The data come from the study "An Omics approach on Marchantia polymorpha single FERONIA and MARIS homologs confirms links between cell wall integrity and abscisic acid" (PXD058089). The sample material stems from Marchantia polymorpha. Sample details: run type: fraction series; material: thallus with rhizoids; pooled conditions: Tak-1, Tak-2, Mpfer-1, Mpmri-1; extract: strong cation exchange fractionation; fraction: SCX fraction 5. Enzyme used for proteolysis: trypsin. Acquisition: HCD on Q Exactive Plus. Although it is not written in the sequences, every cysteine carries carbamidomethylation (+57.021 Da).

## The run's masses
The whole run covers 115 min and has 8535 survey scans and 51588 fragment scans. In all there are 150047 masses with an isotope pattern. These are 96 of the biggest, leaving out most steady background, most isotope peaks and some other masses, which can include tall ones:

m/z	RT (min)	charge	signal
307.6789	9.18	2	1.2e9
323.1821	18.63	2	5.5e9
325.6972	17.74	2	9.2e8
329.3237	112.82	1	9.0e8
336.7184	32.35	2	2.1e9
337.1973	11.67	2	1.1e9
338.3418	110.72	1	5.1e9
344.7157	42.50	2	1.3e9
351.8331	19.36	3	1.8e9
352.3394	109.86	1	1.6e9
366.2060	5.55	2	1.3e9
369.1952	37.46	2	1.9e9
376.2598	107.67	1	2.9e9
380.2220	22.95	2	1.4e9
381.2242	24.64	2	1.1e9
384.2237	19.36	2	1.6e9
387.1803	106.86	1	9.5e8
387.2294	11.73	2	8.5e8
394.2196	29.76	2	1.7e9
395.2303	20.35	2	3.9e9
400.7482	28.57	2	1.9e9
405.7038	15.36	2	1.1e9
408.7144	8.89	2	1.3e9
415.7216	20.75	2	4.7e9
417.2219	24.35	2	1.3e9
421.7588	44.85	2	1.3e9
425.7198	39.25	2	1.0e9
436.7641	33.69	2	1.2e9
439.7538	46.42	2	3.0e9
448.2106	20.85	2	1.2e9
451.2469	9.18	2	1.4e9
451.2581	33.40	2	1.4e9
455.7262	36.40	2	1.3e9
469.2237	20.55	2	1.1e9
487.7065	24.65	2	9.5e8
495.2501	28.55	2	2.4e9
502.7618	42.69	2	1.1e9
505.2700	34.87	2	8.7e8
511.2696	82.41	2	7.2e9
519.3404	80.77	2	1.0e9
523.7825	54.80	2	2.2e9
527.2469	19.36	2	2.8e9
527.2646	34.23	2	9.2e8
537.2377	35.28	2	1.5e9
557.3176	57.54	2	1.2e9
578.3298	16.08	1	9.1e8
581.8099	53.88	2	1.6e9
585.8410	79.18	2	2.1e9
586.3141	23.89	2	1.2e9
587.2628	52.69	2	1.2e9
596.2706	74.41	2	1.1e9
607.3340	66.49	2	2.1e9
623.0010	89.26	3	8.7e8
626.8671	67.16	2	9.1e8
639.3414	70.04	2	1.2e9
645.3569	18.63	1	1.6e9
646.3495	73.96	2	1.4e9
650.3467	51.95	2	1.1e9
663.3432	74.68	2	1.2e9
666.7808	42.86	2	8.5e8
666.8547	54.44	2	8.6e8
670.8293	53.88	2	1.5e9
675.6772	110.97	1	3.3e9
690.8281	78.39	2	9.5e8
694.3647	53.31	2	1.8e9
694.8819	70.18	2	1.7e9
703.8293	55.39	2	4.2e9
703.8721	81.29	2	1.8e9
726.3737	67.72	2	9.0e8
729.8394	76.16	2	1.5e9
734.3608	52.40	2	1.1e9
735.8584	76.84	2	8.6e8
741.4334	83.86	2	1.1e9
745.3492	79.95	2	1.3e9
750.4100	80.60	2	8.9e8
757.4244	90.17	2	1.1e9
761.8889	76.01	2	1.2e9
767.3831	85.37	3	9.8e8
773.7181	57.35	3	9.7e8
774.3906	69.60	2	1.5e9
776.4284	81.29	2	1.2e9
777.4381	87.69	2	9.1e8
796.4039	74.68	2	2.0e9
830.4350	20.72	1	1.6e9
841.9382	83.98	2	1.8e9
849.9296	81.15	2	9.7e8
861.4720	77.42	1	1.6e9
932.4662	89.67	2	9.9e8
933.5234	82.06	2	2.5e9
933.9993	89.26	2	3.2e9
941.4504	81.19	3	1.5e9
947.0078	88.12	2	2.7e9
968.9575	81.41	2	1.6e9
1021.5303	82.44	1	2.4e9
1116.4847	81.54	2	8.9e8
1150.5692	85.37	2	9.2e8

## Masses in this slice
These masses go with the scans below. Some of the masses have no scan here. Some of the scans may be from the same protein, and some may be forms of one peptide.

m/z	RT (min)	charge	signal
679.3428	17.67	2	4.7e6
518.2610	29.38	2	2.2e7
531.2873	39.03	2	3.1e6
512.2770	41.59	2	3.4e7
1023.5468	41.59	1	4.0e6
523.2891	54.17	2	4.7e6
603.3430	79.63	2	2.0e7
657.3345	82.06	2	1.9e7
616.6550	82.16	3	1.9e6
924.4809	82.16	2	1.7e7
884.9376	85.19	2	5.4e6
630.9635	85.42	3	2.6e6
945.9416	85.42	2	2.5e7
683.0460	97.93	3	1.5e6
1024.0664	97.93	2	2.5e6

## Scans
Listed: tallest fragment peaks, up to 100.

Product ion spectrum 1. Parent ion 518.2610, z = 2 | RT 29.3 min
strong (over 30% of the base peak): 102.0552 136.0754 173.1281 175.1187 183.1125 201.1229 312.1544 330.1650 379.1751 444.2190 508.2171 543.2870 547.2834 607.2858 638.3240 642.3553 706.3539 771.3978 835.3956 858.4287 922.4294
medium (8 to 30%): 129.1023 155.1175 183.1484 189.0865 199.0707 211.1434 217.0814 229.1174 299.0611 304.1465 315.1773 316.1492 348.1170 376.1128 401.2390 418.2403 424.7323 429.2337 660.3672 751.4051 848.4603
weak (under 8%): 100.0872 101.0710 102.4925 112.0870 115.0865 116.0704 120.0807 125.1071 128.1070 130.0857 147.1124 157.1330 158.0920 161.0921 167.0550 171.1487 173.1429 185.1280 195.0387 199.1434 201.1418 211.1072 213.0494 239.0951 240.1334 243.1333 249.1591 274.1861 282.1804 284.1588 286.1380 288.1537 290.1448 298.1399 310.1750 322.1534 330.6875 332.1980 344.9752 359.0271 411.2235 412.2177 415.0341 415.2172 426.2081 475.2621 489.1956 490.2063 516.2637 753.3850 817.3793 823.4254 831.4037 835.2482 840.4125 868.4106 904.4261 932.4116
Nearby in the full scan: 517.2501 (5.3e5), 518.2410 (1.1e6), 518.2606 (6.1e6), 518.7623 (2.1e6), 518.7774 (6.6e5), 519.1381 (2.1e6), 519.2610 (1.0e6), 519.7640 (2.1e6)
Marked peaks: 175.1187 -> y1 +R; 322.1534 -> y2 +M[Oxidation]; 379.1751 -> y3 +G; 508.2171 -> y4 +E; 607.2858 -> y5 +V; 304.1465 -> y5²⁺; 706.3539 -> y6 +V; 835.3956 -> y7 +E; 922.4294 -> y8 +S; 201.1229 -> b2 +LS; 330.1650 -> b3 +E; 429.2337 -> b4 +V; 158.0920 -> y1-NH3; 315.1773 -> y3-CH4SO; 444.2190 -> y4-CH4SO; 490.2063 -> y4-H2O; 543.2870 -> y5-CH4SO; 642.3553 -> y6-CH4SO; 771.3978 -> y7-CH4SO; 817.3793 -> y7-H2O; 858.4287 -> y8-CH4SO; 904.4261 -> y8-H2O; 183.1125 -> b2-H2O; 312.1544 -> b3-H2O; 411.2235 -> b4-H2O; 173.1281 -> a2; 401.2390 -> a4; 171.1487 -> internal VV-CO; 199.0707 -> internal SE-H2O; 199.1434 -> internal VV; 211.1072 -> internal EV-H2O; 217.0814 -> internal SE; 229.1174 -> internal EV; 298.1399 -> internal SEV-H2O; 316.1492 -> internal SEV; 415.2172 -> internal SEVV; 102.0552 -> imm. E; 112.0870 -> imm. R-NH3
Peptide call: LSEVVEGM[Oxidation]R
Match confidence: 0.99
Source protein: Uncharacterized protein (Mp_3g18840, A0AAF6B2C0)
Likely interfering peptide: TSPIYTQAR, 2+, precursor 518.78. Ions: 189.0865 -> b2; 286.1380 -> b3; 475.2621 -> y4; 638.3240 -> y5; 751.4051 -> y6; 848.4603 -> y7

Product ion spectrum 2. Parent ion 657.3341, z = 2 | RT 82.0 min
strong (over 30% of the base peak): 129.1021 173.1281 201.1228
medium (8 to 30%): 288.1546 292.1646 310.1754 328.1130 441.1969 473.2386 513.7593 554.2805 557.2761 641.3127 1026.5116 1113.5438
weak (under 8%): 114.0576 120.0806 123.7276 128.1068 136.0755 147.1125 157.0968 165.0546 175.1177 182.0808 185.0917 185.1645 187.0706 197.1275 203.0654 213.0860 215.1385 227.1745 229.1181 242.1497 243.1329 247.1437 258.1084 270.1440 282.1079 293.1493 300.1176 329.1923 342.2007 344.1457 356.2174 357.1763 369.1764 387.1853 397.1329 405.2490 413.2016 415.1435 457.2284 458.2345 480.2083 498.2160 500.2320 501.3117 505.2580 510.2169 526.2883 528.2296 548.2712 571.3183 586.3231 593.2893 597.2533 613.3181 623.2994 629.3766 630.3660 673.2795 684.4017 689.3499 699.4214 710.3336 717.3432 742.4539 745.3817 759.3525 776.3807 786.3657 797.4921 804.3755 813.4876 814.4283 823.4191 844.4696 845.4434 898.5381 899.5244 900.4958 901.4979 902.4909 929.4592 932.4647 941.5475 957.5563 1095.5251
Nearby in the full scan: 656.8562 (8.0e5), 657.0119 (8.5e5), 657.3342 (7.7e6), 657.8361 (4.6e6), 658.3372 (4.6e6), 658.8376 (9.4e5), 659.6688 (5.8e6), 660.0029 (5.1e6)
Marked peaks: 182.0808 -> y1 +Y; 310.1754 -> y2 +K; 473.2386 -> y3 +Y; 586.3231 -> y4 +L; 814.4283 -> y6 +DL; 929.4592 -> y7 +D; 1026.5116 -> y8 +P; 513.7593 -> y8²⁺; 1113.5438 -> y9 +S; 557.2761 -> y9²⁺; 201.1228 -> b2 +SL; 288.1546 -> b3 +S; 500.2320 -> b5 +PD; 292.1646 -> y2-H2O; 293.1493 -> y2-NH3; 1095.5251 -> y9-H2O; 548.2712 -> y9-H2O²⁺; 270.1440 -> b3-H2O; 597.2533 -> b6-H2O; 710.3336 -> b7-H2O; 823.4191 -> b8-H2O; 173.1281 -> a2; 157.0968 -> internal SP-CO; 185.0917 -> internal SP; 213.0860 -> internal PD; 227.1745 -> internal LL; 229.1181 -> internal DL; 282.1079 -> internal SPD-H2O; 300.1176 -> internal SPD; 328.1130 -> internal PDD; 342.2007 -> internal DLL; 344.1457 -> internal DDL; 405.2490 -> internal LYK; 413.2016 -> internal LSPD; 415.1435 -> internal SPDD; 441.1969 -> internal PDDL; 457.2284 -> internal DDLL; 554.2805 -> internal PDDLL; 717.3432 -> internal PDDLLY; 136.0755 -> imm. Y
Peptide call: SLSPDDLLYKY
Match confidence: 0.99
Source protein: GS catalytic domain-containing protein (Mp_5g24520, A0AAF6BLV0)

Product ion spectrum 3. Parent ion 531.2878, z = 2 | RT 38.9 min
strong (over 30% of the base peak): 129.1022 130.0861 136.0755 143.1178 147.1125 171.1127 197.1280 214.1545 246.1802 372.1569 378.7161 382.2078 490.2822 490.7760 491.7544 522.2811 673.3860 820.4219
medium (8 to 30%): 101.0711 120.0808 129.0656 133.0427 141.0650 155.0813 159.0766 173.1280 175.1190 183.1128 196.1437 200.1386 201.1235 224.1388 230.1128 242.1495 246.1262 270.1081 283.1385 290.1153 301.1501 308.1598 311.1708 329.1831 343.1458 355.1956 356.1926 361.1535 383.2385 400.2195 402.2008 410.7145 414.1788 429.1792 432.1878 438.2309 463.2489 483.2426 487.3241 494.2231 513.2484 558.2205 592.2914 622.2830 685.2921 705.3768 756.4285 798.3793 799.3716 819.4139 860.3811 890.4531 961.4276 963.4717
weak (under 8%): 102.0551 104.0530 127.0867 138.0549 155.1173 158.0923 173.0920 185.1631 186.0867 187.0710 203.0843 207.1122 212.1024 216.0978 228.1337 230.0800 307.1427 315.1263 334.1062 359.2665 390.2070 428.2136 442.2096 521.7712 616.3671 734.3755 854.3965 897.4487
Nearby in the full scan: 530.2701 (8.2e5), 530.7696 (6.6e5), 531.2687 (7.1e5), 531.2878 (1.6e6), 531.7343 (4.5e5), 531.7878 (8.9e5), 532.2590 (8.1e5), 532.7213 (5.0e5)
Marked peaks: 147.1125 -> y1 +K; 246.1802 -> y2 +V; 359.2665 -> y3 +L; 487.3241 -> y4 +Q; 616.3671 -> y5 +E; 673.3860 -> y6 +G; 820.4219 -> y7 +M[Oxidation]; 410.7145 -> y7²⁺; 242.1495 -> b2 +QL; 129.1022 -> y1-H2O; 130.0861 -> y1-NH3; 756.4285 -> y7-CH4SO; 378.7161 -> y7-CH4SO²⁺; 402.2008 -> y7-NH3²⁺; 224.1388 -> b2-H2O; 372.1569 -> b3-NH3; 382.2078 -> b4-CH4SO; 429.1792 -> b4-NH3; 558.2205 -> b5-NH3; 685.2921 -> b6-H2O; 798.3793 -> b7-H2O; 799.3716 -> b7-NH3; 897.4487 -> b8-H2O; 101.0711 -> a1; 214.1545 -> a2; 522.2811 -> prec-H2O²⁺; 334.1062 -> internal M[Oxidation]GE; 428.2136 -> internal GEQL; 102.0551 -> imm. E; 104.0530 -> imm. M
Peptide call: QLM[Oxidation]GEQLVK
Match confidence: 0.99
Source protein: GS catalytic domain-containing protein (Mp_5g24520, A0AAF6BLV0)

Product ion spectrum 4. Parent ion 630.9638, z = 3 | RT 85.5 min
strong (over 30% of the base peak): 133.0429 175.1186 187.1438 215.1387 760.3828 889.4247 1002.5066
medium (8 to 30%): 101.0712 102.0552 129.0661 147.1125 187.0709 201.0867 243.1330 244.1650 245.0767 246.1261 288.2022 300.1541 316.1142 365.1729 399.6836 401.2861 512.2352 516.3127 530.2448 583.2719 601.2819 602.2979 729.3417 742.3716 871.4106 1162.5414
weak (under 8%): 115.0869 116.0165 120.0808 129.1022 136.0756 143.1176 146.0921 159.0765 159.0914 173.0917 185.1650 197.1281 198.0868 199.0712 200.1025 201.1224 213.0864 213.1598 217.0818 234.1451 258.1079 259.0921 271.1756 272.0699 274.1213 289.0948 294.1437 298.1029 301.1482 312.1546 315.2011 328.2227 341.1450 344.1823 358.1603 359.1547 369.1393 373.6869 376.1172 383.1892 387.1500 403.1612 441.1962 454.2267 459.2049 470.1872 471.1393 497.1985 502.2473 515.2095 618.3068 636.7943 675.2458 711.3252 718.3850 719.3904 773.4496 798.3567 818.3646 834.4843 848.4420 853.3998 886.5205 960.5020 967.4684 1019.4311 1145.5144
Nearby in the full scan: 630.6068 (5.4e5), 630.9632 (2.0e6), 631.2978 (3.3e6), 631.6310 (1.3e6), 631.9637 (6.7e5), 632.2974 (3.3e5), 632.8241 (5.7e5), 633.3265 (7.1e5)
Marked peaks: 175.1186 -> y1 +R; 288.2022 -> y2 +L; 401.2861 -> y3 +L; 516.3127 -> y4 +D; 760.3828 -> y6 +ED; 889.4247 -> y7 +E; 1002.5066 -> y8 +L; 1162.5414 -> y9 +C; 215.1387 -> b2 +TL; 344.1823 -> b3 +E; 459.2049 -> b4 +D; 530.2448 -> b5 +A; 601.2819 -> b6 +A; 729.3417 -> b7 +Q; 271.1756 -> y2-NH3; 742.3716 -> y6-H2O; 871.4106 -> y7-H2O; 1145.5144 -> y9-NH3; 636.7943 -> y10-H2O²⁺; 197.1281 -> b2-H2O; 441.1962 -> b4-H2O; 512.2352 -> b5-H2O; 583.2719 -> b6-H2O; 711.3252 -> b7-H2O; 187.1438 -> a2; 502.2473 -> a5; 159.0765 -> internal DA-CO; 187.0709 -> internal DA; 200.1025 -> internal AQ; 217.0818 -> internal ED-CO; 243.1330 -> internal LE; 245.0767 -> internal ED; 246.1261 -> internal CL-CO; 258.1079 -> internal DAA; 259.0921 -> internal EE; 274.1213 -> internal CL; 289.0948 -> internal QC; 298.1029 -> internal EDA-H2O; 316.1142 -> internal EDA; 358.1603 -> internal LED; 387.1500 -> internal EDAA; 403.1612 -> internal CLE; 101.0712 -> imm. Q; 102.0552 -> imm. E; 133.0429 -> imm. C(cam)
Peptide call: TLEDAAQCLEEDDLLR
Match confidence: 0.99
Source protein: GS catalytic domain-containing protein (Mp_5g24520, A0AAF6BLV0)

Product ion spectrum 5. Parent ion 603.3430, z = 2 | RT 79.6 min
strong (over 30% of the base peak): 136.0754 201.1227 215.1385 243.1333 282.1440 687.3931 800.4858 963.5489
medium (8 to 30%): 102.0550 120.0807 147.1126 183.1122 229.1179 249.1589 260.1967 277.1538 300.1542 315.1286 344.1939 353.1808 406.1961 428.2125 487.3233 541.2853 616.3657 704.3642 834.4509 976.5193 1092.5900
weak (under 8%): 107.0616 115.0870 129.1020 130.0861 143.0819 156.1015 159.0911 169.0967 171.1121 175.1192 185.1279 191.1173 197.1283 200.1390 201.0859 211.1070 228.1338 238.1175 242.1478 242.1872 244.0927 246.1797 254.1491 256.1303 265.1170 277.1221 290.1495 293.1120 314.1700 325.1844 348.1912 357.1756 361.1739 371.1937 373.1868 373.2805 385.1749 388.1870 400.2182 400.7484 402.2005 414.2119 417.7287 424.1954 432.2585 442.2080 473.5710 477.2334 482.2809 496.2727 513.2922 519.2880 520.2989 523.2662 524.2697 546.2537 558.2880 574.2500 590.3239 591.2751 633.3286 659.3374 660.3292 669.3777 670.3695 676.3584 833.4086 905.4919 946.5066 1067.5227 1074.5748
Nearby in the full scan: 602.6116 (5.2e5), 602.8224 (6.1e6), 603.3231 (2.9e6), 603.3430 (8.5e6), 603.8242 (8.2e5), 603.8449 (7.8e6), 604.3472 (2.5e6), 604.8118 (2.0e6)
Marked peaks: 147.1126 -> y1 +K; 260.1967 -> y2 +L; 373.2805 -> y3 +I; 487.3233 -> y4 +N; 616.3657 -> y5 +E; 800.4858 -> y7 +LA; 400.7484 -> y7²⁺; 963.5489 -> y8 +Y; 482.2809 -> y8²⁺; 1092.5900 -> y9 +E; 243.1333 -> b2 +IE; 406.1961 -> b3 +Y; 590.3239 -> b5 +LA; 833.4086 -> b7 +EN; 129.1020 -> y1-H2O; 130.0861 -> y1-NH3; 242.1872 -> y2-H2O; 670.3695 -> y6-NH3; 1074.5748 -> y9-H2O; 388.1870 -> b3-H2O; 215.1385 -> a2; 185.1279 -> internal LA; 200.1390 -> internal NI-CO; 201.0859 -> internal AE; 228.1338 -> internal NI; 244.0927 -> internal EN; 249.1589 -> internal YL-CO; 265.1170 -> internal EY-CO; 277.1538 -> internal YL; 293.1120 -> internal EY; 314.1700 -> internal LAE; 315.1286 -> internal AEN; 348.1912 -> internal YLA; 357.1756 -> internal ENI; 428.2125 -> internal LAEN; 477.2334 -> internal EYLA; 102.0550 -> imm. E; 136.0754 -> imm. Y
Peptide call: IEYLAENILK
Match confidence: 0.99
Source protein: GS catalytic domain-containing protein (Mp_5g24520, A0AAF6BLV0)
Likely interfering peptide: EVAAFPASWVK, 2+, precursor 602.82. Ions: 229.1179 -> b2; 246.1797 -> y2; 300.1542 -> b3; 371.1937 -> b4; 432.2585 -> y3; 519.2880 -> y4; 834.4509 -> y7; 905.4919 -> y8; 976.5193 -> y9

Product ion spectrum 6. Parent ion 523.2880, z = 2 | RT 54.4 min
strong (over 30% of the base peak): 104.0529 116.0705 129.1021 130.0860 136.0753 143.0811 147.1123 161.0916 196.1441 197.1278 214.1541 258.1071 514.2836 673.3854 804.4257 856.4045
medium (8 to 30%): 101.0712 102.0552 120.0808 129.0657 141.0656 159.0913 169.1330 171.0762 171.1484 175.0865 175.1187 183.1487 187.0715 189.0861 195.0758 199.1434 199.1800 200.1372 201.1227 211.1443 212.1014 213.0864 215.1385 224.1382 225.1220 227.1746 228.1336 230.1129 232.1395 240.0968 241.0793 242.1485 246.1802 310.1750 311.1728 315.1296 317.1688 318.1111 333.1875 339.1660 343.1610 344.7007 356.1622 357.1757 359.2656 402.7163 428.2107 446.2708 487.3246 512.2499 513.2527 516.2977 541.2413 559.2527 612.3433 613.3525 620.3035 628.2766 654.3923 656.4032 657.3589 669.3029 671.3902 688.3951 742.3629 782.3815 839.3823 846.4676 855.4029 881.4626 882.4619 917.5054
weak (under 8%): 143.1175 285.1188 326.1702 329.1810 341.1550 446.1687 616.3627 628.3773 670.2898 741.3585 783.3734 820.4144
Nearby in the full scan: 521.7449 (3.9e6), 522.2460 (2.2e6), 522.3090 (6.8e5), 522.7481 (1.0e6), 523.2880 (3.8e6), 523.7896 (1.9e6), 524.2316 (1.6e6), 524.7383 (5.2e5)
Relative to scan 3, this peptide measures about 16.00 Da lighter. Recurring here: that scan's b2, y1, y2, y3, y4, y5 and y6. Moved by the same mass, divided by the ion's charge: that scan's y7 to 804.4257, y7²⁺ to 402.7163.
Marked peaks: 147.1123 -> y1 +K; 246.1802 -> y2 +V; 359.2656 -> y3 +L; 487.3246 -> y4 +Q; 616.3627 -> y5 +E; 673.3854 -> y6 +G; 804.4257 -> y7 +M; 402.7163 -> y7²⁺; 917.5054 -> y8 +L; 242.1485 -> b2 +QL; 559.2527 -> b5 +MGE; 129.1021 -> y1-H2O; 130.0860 -> y1-NH3; 224.1382 -> b2-H2O; 225.1220 -> b2-NH3; 356.1622 -> b3-NH3; 541.2413 -> b5-H2O; 669.3029 -> b6-H2O; 670.2898 -> b6-NH3; 782.3815 -> b7-H2O; 783.3734 -> b7-NH3; 101.0712 -> a1; 214.1541 -> a2; 514.2836 -> prec-H2O²⁺; 315.1296 -> internal GEQ; 318.1111 -> internal MGE; 428.2107 -> internal GEQL; 446.1687 -> internal MGEQ; 102.0552 -> imm. E; 104.0529 -> imm. M
Peptide call: QLMGEQLVK
Match confidence: 0.99
Source protein: GS catalytic domain-containing protein (Mp_5g24520, A0AAF6BLV0)

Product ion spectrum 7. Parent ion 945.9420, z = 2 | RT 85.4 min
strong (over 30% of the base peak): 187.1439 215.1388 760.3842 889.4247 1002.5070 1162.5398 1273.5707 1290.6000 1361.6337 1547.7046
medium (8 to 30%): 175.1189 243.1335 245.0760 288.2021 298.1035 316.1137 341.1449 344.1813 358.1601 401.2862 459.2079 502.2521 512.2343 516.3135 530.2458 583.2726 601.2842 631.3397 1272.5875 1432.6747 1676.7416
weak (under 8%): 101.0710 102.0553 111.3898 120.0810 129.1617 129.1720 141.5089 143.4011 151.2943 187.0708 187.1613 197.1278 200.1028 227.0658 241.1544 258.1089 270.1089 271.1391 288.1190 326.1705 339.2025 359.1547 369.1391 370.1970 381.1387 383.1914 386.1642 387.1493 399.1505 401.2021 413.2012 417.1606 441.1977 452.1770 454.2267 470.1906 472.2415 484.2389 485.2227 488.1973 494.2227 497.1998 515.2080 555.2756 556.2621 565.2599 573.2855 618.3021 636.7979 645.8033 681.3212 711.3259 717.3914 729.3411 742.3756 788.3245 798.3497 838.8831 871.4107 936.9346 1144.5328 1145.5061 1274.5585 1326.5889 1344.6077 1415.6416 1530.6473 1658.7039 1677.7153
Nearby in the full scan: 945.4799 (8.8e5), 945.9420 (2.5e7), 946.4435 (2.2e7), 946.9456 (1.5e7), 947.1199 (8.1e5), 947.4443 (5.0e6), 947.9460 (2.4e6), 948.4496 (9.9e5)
The same neutral mass as scan 4, in a different charge state and at about the same time. Shared peaks include that scan's y1, y2, y3, y4, y6, y7, y8 and y9.
Marked peaks: 175.1189 -> y1 +R; 288.2021 -> y2 +L; 401.2862 -> y3 +L; 516.3135 -> y4 +D; 631.3397 -> y5 +D; 760.3842 -> y6 +E; 889.4247 -> y7 +E; 1002.5070 -> y8 +L; 1162.5398 -> y9 +C; 1290.6000 -> y10 +Q; 645.8033 -> y10²⁺; 1361.6337 -> y11 +A; 681.3212 -> y11²⁺; 1432.6747 -> y12 +A; 1547.7046 -> y13 +D; 1676.7416 -> y14 +E; 215.1388 -> b2 +TL; 344.1813 -> b3 +E; 459.2079 -> b4 +D; 530.2458 -> b5 +A; 601.2842 -> b6 +A; 729.3411 -> b7 +Q; 742.3756 -> y6-H2O; 871.4107 -> y7-H2O; 1144.5328 -> y9-H2O; 1145.5061 -> y9-NH3; 1272.5875 -> y10-H2O; 1273.5707 -> y10-NH3; 636.7979 -> y10-H2O²⁺; 1344.6077 -> y11-NH3; 1415.6416 -> y12-NH3; 197.1278 -> b2-H2O; 326.1705 -> b3-H2O; 441.1977 -> b4-H2O; 512.2343 -> b5-H2O; 583.2726 -> b6-H2O; 711.3259 -> b7-H2O; 187.1439 -> a2; 502.2521 -> a5; 573.2855 -> a6; 936.9346 -> prec-H2O²⁺; 187.0708 -> internal DA; 200.1028 -> internal AQ; 227.0658 -> internal ED-H2O; 243.1335 -> internal LE; 245.0760 -> internal ED; 258.1089 -> internal DAA; 271.1391 -> internal AAQ; 298.1035 -> internal EDA-H2O; 316.1137 -> internal EDA; 358.1601 -> internal LED; 386.1642 -> internal DAAQ; 387.1493 -> internal EDAA; 101.0710 -> imm. Q; 102.0553 -> imm. E
Peptide call: TLEDAAQCLEEDDLLR
Match confidence: 0.99
Source protein: GS catalytic domain-containing protein (Mp_5g24520, A0AAF6BLV0)

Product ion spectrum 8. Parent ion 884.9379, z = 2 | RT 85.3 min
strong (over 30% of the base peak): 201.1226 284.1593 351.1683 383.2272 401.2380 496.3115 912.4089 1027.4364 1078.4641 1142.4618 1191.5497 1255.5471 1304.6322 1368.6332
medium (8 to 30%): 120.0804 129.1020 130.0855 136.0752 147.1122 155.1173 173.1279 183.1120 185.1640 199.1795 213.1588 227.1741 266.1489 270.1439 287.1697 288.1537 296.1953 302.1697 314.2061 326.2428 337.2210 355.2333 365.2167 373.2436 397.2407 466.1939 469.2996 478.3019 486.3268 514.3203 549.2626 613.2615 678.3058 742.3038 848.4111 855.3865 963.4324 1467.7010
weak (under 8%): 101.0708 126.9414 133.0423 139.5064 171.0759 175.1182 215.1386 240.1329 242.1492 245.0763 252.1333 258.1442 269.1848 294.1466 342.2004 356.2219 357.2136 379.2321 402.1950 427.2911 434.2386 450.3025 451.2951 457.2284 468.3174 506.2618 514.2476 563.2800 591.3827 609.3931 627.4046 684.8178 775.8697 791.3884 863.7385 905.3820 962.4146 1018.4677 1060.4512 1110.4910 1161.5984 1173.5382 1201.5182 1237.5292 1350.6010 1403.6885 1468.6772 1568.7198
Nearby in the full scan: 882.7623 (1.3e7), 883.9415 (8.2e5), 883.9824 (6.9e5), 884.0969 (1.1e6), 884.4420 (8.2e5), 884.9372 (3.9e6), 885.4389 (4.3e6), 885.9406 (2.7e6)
Marked peaks: 147.1122 -> y1 +K; 294.1466 -> y2 +M[Oxidation]; 351.1683 -> y3 +G; 466.1939 -> y4 +D; 613.2615 -> y5 +F; 742.3038 -> y6 +E; 855.3865 -> y7 +L; 912.4089 -> y8 +G; 1027.4364 -> y9 +D; 1142.4618 -> y10 +D; 1255.5471 -> y11 +L; 1368.6332 -> y12 +L; 684.8178 -> y12²⁺; 1467.7010 -> y13 +V; 201.1226 -> b2 +IS; 302.1697 -> b3 +T; 401.2380 -> b4 +V; 514.3203 -> b5 +L; 627.4046 -> b6 +L; 129.1020 -> y1-H2O; 130.0855 -> y1-NH3; 287.1697 -> y3-CH4SO; 402.1950 -> y4-CH4SO; 549.2626 -> y5-CH4SO; 678.3058 -> y6-CH4SO; 791.3884 -> y7-CH4SO; 848.4111 -> y8-CH4SO; 963.4324 -> y9-CH4SO; 1078.4641 -> y10-CH4SO; 1191.5497 -> y11-CH4SO; 1237.5292 -> y11-H2O; 1304.6322 -> y12-CH4SO; 775.8697 -> y14-H2O²⁺; 183.1120 -> b2-H2O; 284.1593 -> b3-H2O; 383.2272 -> b4-H2O; 496.3115 -> b5-H2O; 609.3931 -> b6-H2O; 173.1279 -> a2; 373.2436 -> a4; 486.3268 -> a5; 185.1640 -> internal VL-CO; 199.1795 -> internal LL-CO; 213.1588 -> internal VL; 227.1741 -> internal LL; 270.1439 -> internal STV-H2O; 288.1537 -> internal STV; 296.1953 -> internal TVL-H2O; 314.2061 -> internal TVL; 326.2428 -> internal VLL; 342.2004 -> internal LLD; 427.2911 -> internal TVLL; 457.2284 -> internal LLDD; 120.0804 -> imm. F
Peptide call: ISTVLLDDGLEFDGM[Oxidation]K
Match confidence: 0.99
Source protein: GS catalytic domain-containing protein (Mp_5g24520, A0AAF6BLV0)

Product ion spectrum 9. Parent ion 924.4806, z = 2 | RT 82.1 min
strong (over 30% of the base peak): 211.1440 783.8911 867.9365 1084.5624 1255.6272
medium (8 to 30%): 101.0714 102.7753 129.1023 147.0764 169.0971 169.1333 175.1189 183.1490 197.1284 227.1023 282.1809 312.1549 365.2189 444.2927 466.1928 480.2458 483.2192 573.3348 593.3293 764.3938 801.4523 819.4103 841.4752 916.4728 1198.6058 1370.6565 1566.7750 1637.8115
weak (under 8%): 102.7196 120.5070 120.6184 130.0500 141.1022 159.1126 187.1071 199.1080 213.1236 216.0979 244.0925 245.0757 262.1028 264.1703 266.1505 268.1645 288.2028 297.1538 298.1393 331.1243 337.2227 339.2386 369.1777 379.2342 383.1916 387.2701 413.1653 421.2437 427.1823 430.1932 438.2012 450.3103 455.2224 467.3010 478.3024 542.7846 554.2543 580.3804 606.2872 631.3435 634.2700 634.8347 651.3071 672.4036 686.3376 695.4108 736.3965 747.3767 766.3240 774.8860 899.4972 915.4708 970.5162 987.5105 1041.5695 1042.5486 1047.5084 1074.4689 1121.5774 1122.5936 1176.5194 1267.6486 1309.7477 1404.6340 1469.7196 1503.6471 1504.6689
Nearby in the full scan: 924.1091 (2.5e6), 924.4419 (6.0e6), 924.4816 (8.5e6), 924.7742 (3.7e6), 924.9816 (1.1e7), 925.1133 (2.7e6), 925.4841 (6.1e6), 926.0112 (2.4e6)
Marked peaks: 175.1189 -> y1 +R; 288.2028 -> y2 +I; 387.2701 -> y3 +V; 444.2927 -> y4 +G; 573.3348 -> y5 +E; 672.4036 -> y6 +V; 801.4523 -> y7 +E; 916.4728 -> y8 +D; 987.5105 -> y9 +A; 1084.5624 -> y10 +P; 542.7846 -> y10²⁺; 1198.6058 -> y11 +N; 1255.6272 -> y12 +G; 1370.6565 -> y13 +D; 1469.7196 -> y14 +V; 1566.7750 -> y15 +P; 783.8911 -> y15²⁺; 1637.8115 -> y16 +A; 819.4103 -> y16²⁺; 867.9365 -> y17²⁺ +P; 211.1440 -> b2 +LP; 282.1809 -> b3 +A; 379.2342 -> b4 +P; 478.3024 -> b5 +V; 593.3293 -> b6 +D; 764.3938 -> b8 +GN; 1047.5084 -> b11 +PAD; 774.8860 -> y15-H2O²⁺; 264.1703 -> b3-H2O; 183.1490 -> a2; 450.3103 -> a5; 736.3965 -> a8; 915.4708 -> prec-H2O²⁺; 141.1022 -> internal PA-CO; 169.0971 -> internal PA; 169.1333 -> internal PV-CO; 197.1284 -> internal PV; 245.0757 -> internal DE; 266.1505 -> internal PAP; 268.1645 -> internal APV; 312.1549 -> internal PVD; 365.2189 -> internal PAPV; 369.1777 -> internal PVDG; 383.1916 -> internal APVD; 413.1653 -> internal PADE; 480.2458 -> internal PAPVD; 483.2192 -> internal PVDGN
Peptide call: LPAPVDGNPADEVEGVIR
Match confidence: 0.99
Source protein: GS catalytic domain-containing protein (Mp_5g24520, A0AAF6BLV0)
Likely interfering peptide: VSQDSWDDDKVLDPEAEPLKQLDQ, 3+, precursor 924.11. Ions: 147.0764 -> y1; 187.1071 -> b2; 262.1028 -> y2; 430.1932 -> b4; 631.3435 -> y5; 841.4752 -> y7; 970.5162 -> y8; 1267.6486 -> y11

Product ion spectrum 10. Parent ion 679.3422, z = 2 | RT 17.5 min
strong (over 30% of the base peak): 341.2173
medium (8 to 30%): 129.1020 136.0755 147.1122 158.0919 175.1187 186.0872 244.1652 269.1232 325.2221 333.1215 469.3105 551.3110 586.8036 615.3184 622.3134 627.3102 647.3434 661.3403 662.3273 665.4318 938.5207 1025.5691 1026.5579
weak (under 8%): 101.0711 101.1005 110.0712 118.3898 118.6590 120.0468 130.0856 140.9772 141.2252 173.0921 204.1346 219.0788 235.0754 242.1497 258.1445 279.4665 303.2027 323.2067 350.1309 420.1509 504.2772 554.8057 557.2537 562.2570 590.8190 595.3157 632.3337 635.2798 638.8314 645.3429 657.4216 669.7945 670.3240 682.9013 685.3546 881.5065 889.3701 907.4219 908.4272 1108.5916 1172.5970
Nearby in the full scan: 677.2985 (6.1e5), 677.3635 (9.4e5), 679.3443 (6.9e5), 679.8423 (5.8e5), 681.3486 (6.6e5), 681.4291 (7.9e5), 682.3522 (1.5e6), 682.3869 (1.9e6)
Marked peaks: 147.1122 -> y1 +K; 244.1652 -> y2 +P; 341.2173 -> y3 +P; 469.3105 -> y4 +K; 665.4318 -> y6 +PV; 881.5065 -> y8 +SE; 938.5207 -> y9 +G; 1025.5691 -> y10 +S; 1172.5970 -> y11 +M[Oxidation]; 586.8036 -> y11²⁺; 622.3134 -> y12²⁺ +A; 186.0872 -> b2 +NA; 333.1215 -> b3 +M[Oxidation]; 420.1509 -> b4 +S; 889.3701 -> b9; 129.1020 -> y1-H2O; 130.0856 -> y1-NH3; 323.2067 -> y3-H2O; 504.2772 -> y10-H2O²⁺; 1108.5916 -> y11-CH4SO; 554.8057 -> y11-CH4SO²⁺; 269.1232 -> b3-CH4SO; 158.0919 -> a2; 647.3434 -> prec-CH4SO²⁺; 219.0788 -> internal AM[Oxidation]; 235.0754 -> internal M[Oxidation]S; 325.2221 -> internal PVK
Peptide call: NAM[Oxidation]SGSEPVKPPK
Match confidence: 0.99
Source protein: Uncharacterized protein (Mp_3g18840, A0AAF6B2C0)

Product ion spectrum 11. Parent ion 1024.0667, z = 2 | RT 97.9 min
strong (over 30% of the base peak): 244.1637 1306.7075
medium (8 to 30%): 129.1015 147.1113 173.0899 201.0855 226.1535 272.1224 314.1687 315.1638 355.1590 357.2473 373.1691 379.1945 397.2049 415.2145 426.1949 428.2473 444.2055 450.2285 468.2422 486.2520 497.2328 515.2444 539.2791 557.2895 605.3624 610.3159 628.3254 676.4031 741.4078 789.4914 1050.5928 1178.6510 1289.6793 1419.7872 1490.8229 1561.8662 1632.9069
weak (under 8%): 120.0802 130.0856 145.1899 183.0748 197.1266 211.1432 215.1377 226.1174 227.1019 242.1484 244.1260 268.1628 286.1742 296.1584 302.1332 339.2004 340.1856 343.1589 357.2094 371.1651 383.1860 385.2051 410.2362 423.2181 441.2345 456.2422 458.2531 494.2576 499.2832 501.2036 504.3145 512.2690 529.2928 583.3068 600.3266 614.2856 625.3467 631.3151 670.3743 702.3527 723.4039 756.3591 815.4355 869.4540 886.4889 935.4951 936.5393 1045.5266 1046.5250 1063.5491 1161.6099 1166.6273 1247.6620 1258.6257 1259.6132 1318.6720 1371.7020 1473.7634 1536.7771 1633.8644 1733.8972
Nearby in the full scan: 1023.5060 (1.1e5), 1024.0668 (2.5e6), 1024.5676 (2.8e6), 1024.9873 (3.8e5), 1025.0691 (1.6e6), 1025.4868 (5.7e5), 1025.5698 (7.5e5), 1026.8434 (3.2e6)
Marked peaks: 147.1113 -> y1 +K; 244.1637 -> y2 +P; 357.2473 -> y3 +I; 504.3145 -> y4 +F; 605.3624 -> y5 +T; 676.4031 -> y6 +A; 789.4914 -> y7 +L; 936.5393 -> y8 +F; 1050.5928 -> y9 +N; 1178.6510 -> y10 +Q; 1306.7075 -> y11 +Q; 1419.7872 -> y12 +L; 1490.8229 -> y13 +A; 1561.8662 -> y14 +A; 1632.9069 -> y15 +A; 201.0855 -> b2 +EA; 314.1687 -> b3 +I; 415.2145 -> b4 +T; 486.2520 -> b5 +A; 557.2895 -> b6 +A; 628.3254 -> b7 +A; 741.4078 -> b8 +L; 1258.6257 -> b12; 1371.7020 -> b13 +L; 129.1015 -> y1-H2O; 130.0856 -> y1-NH3; 226.1535 -> y2-H2O; 1161.6099 -> y10-NH3; 1289.6793 -> y11-NH3; 183.0748 -> b2-H2O; 296.1584 -> b3-H2O; 397.2049 -> b4-H2O; 468.2422 -> b5-H2O; 539.2791 -> b6-H2O; 610.3159 -> b7-H2O; 723.4039 -> b8-H2O; 173.0899 -> a2; 286.1742 -> a3; 529.2928 -> a6; 600.3266 -> a7; 197.1266 -> internal IT-H2O; 211.1432 -> internal IP; 215.1377 -> internal IT; 226.1174 -> internal TAA-H2O; 242.1484 -> internal LQ; 244.1260 -> internal TAA; 315.1638 -> internal TAAA; 357.2094 -> internal AITA; 371.1651 -> internal QQN; 120.0802 -> imm. F
Peptide call: EAITAAALQQNFLATFIPK
Match confidence: 0.99
Source protein: GS catalytic domain-containing protein (Mp_5g24520, A0AAF6BLV0)

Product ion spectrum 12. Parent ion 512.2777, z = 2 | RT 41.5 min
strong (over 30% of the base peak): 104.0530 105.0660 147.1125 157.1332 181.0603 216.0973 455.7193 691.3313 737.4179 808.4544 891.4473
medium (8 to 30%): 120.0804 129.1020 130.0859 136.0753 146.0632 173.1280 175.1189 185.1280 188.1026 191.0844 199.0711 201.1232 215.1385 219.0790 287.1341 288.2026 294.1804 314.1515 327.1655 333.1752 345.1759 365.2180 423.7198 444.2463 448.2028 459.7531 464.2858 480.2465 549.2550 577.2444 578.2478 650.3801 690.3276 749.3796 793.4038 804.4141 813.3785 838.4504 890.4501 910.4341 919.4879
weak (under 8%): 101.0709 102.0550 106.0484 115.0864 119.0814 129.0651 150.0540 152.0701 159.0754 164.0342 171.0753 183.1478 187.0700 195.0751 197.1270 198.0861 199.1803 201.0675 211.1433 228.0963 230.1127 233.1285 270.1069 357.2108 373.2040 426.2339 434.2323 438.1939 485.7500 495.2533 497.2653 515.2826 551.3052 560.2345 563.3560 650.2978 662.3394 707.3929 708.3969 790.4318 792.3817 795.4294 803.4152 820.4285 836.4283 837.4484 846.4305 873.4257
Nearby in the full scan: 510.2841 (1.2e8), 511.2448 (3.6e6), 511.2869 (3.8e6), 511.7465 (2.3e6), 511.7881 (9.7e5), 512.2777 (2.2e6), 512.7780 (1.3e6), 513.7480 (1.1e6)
Marked peaks: 147.1125 -> y1 +K; 294.1804 -> y2 +F; 365.2180 -> y3 +A; 464.2858 -> y4 +V; 563.3560 -> y5 +V; 650.3801 -> y6 +S; 737.4179 -> y7 +S; 808.4544 -> y8 +A; 216.0973 -> b2 +SQ; 287.1341 -> b3 +A; 129.1020 -> y1-H2O; 130.0859 -> y1-NH3; 919.4879 -> y9-NH3; 459.7531 -> y9-H2O²⁺; 198.0861 -> b2-H2O; 199.0711 -> b2-NH3; 270.1069 -> b3-NH3; 188.1026 -> a2; 345.1759 -> internal ASSV; 357.2108 -> internal SVVA; 101.0709 -> imm. Q; 120.0804 -> imm. F
Peptide call: SQASSVVAFK
Match confidence: 0.99
Source protein: GS catalytic domain-containing protein (Mp_5g24520, A0AAF6BLV0)
Likely interfering peptide: MSIIEDGEK, 2+, precursor 511.25. Ions: 219.0790 -> b2; 333.1752 -> y3; 448.2028 -> y4; 577.2444 -> y5; 690.3276 -> y6; 803.4152 -> y7; 890.4501 -> y8

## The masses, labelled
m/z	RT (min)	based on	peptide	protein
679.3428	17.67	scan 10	NAM[Oxidation]SGSEPVKPPK	Uncharacterized protein (A0AAF6B2C0)
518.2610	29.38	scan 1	LSEVVEGM[Oxidation]R	Uncharacterized protein (A0AAF6B2C0)
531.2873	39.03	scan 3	QLM[Oxidation]GEQLVK	GS catalytic domain-containing protein (A0AAF6BLV0)
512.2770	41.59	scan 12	SQASSVVAFK	GS catalytic domain-containing protein (A0AAF6BLV0)
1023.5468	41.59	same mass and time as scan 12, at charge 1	SQASSVVAFK	GS catalytic domain-containing protein (A0AAF6BLV0)
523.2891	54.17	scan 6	QLMGEQLVK	GS catalytic domain-containing protein (A0AAF6BLV0)
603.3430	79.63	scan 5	IEYLAENILK	GS catalytic domain-containing protein (A0AAF6BLV0)
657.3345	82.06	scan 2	SLSPDDLLYKY	GS catalytic domain-containing protein (A0AAF6BLV0)
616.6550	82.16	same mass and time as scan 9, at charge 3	LPAPVDGNPADEVEGVIR	GS catalytic domain-containing protein (A0AAF6BLV0)
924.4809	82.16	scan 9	LPAPVDGNPADEVEGVIR	GS catalytic domain-containing protein (A0AAF6BLV0)
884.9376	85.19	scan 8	ISTVLLDDGLEFDGM[Oxidation]K	GS catalytic domain-containing protein (A0AAF6BLV0)
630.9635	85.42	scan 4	TLEDAAQCLEEDDLLR	GS catalytic domain-containing protein (A0AAF6BLV0)
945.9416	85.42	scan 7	TLEDAAQCLEEDDLLR	GS catalytic domain-containing protein (A0AAF6BLV0)
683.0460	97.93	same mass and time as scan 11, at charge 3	EAITAAALQQNFLATFIPK	GS catalytic domain-containing protein (A0AAF6BLV0)
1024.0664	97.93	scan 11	EAITAAALQQNFLATFIPK	GS catalytic domain-containing protein (A0AAF6BLV0)

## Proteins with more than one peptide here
- Scans 1 and 10: 2 peptides of Uncharacterized protein (Mp_3g18840, A0AAF6B2C0). These scans cover residues 38-59 of its 65 residues.
- Scans 2, 3, 4, 5, 6, 7, 8, 9, 11 and 12: 8 peptides of GS catalytic domain-containing protein (Mp_5g24520, A0AAF6BLV0). These scans cover residues 108-123, 141-150, 175-184, 635-653, 792-809, 814-838 and 853-863 of its 863 residues.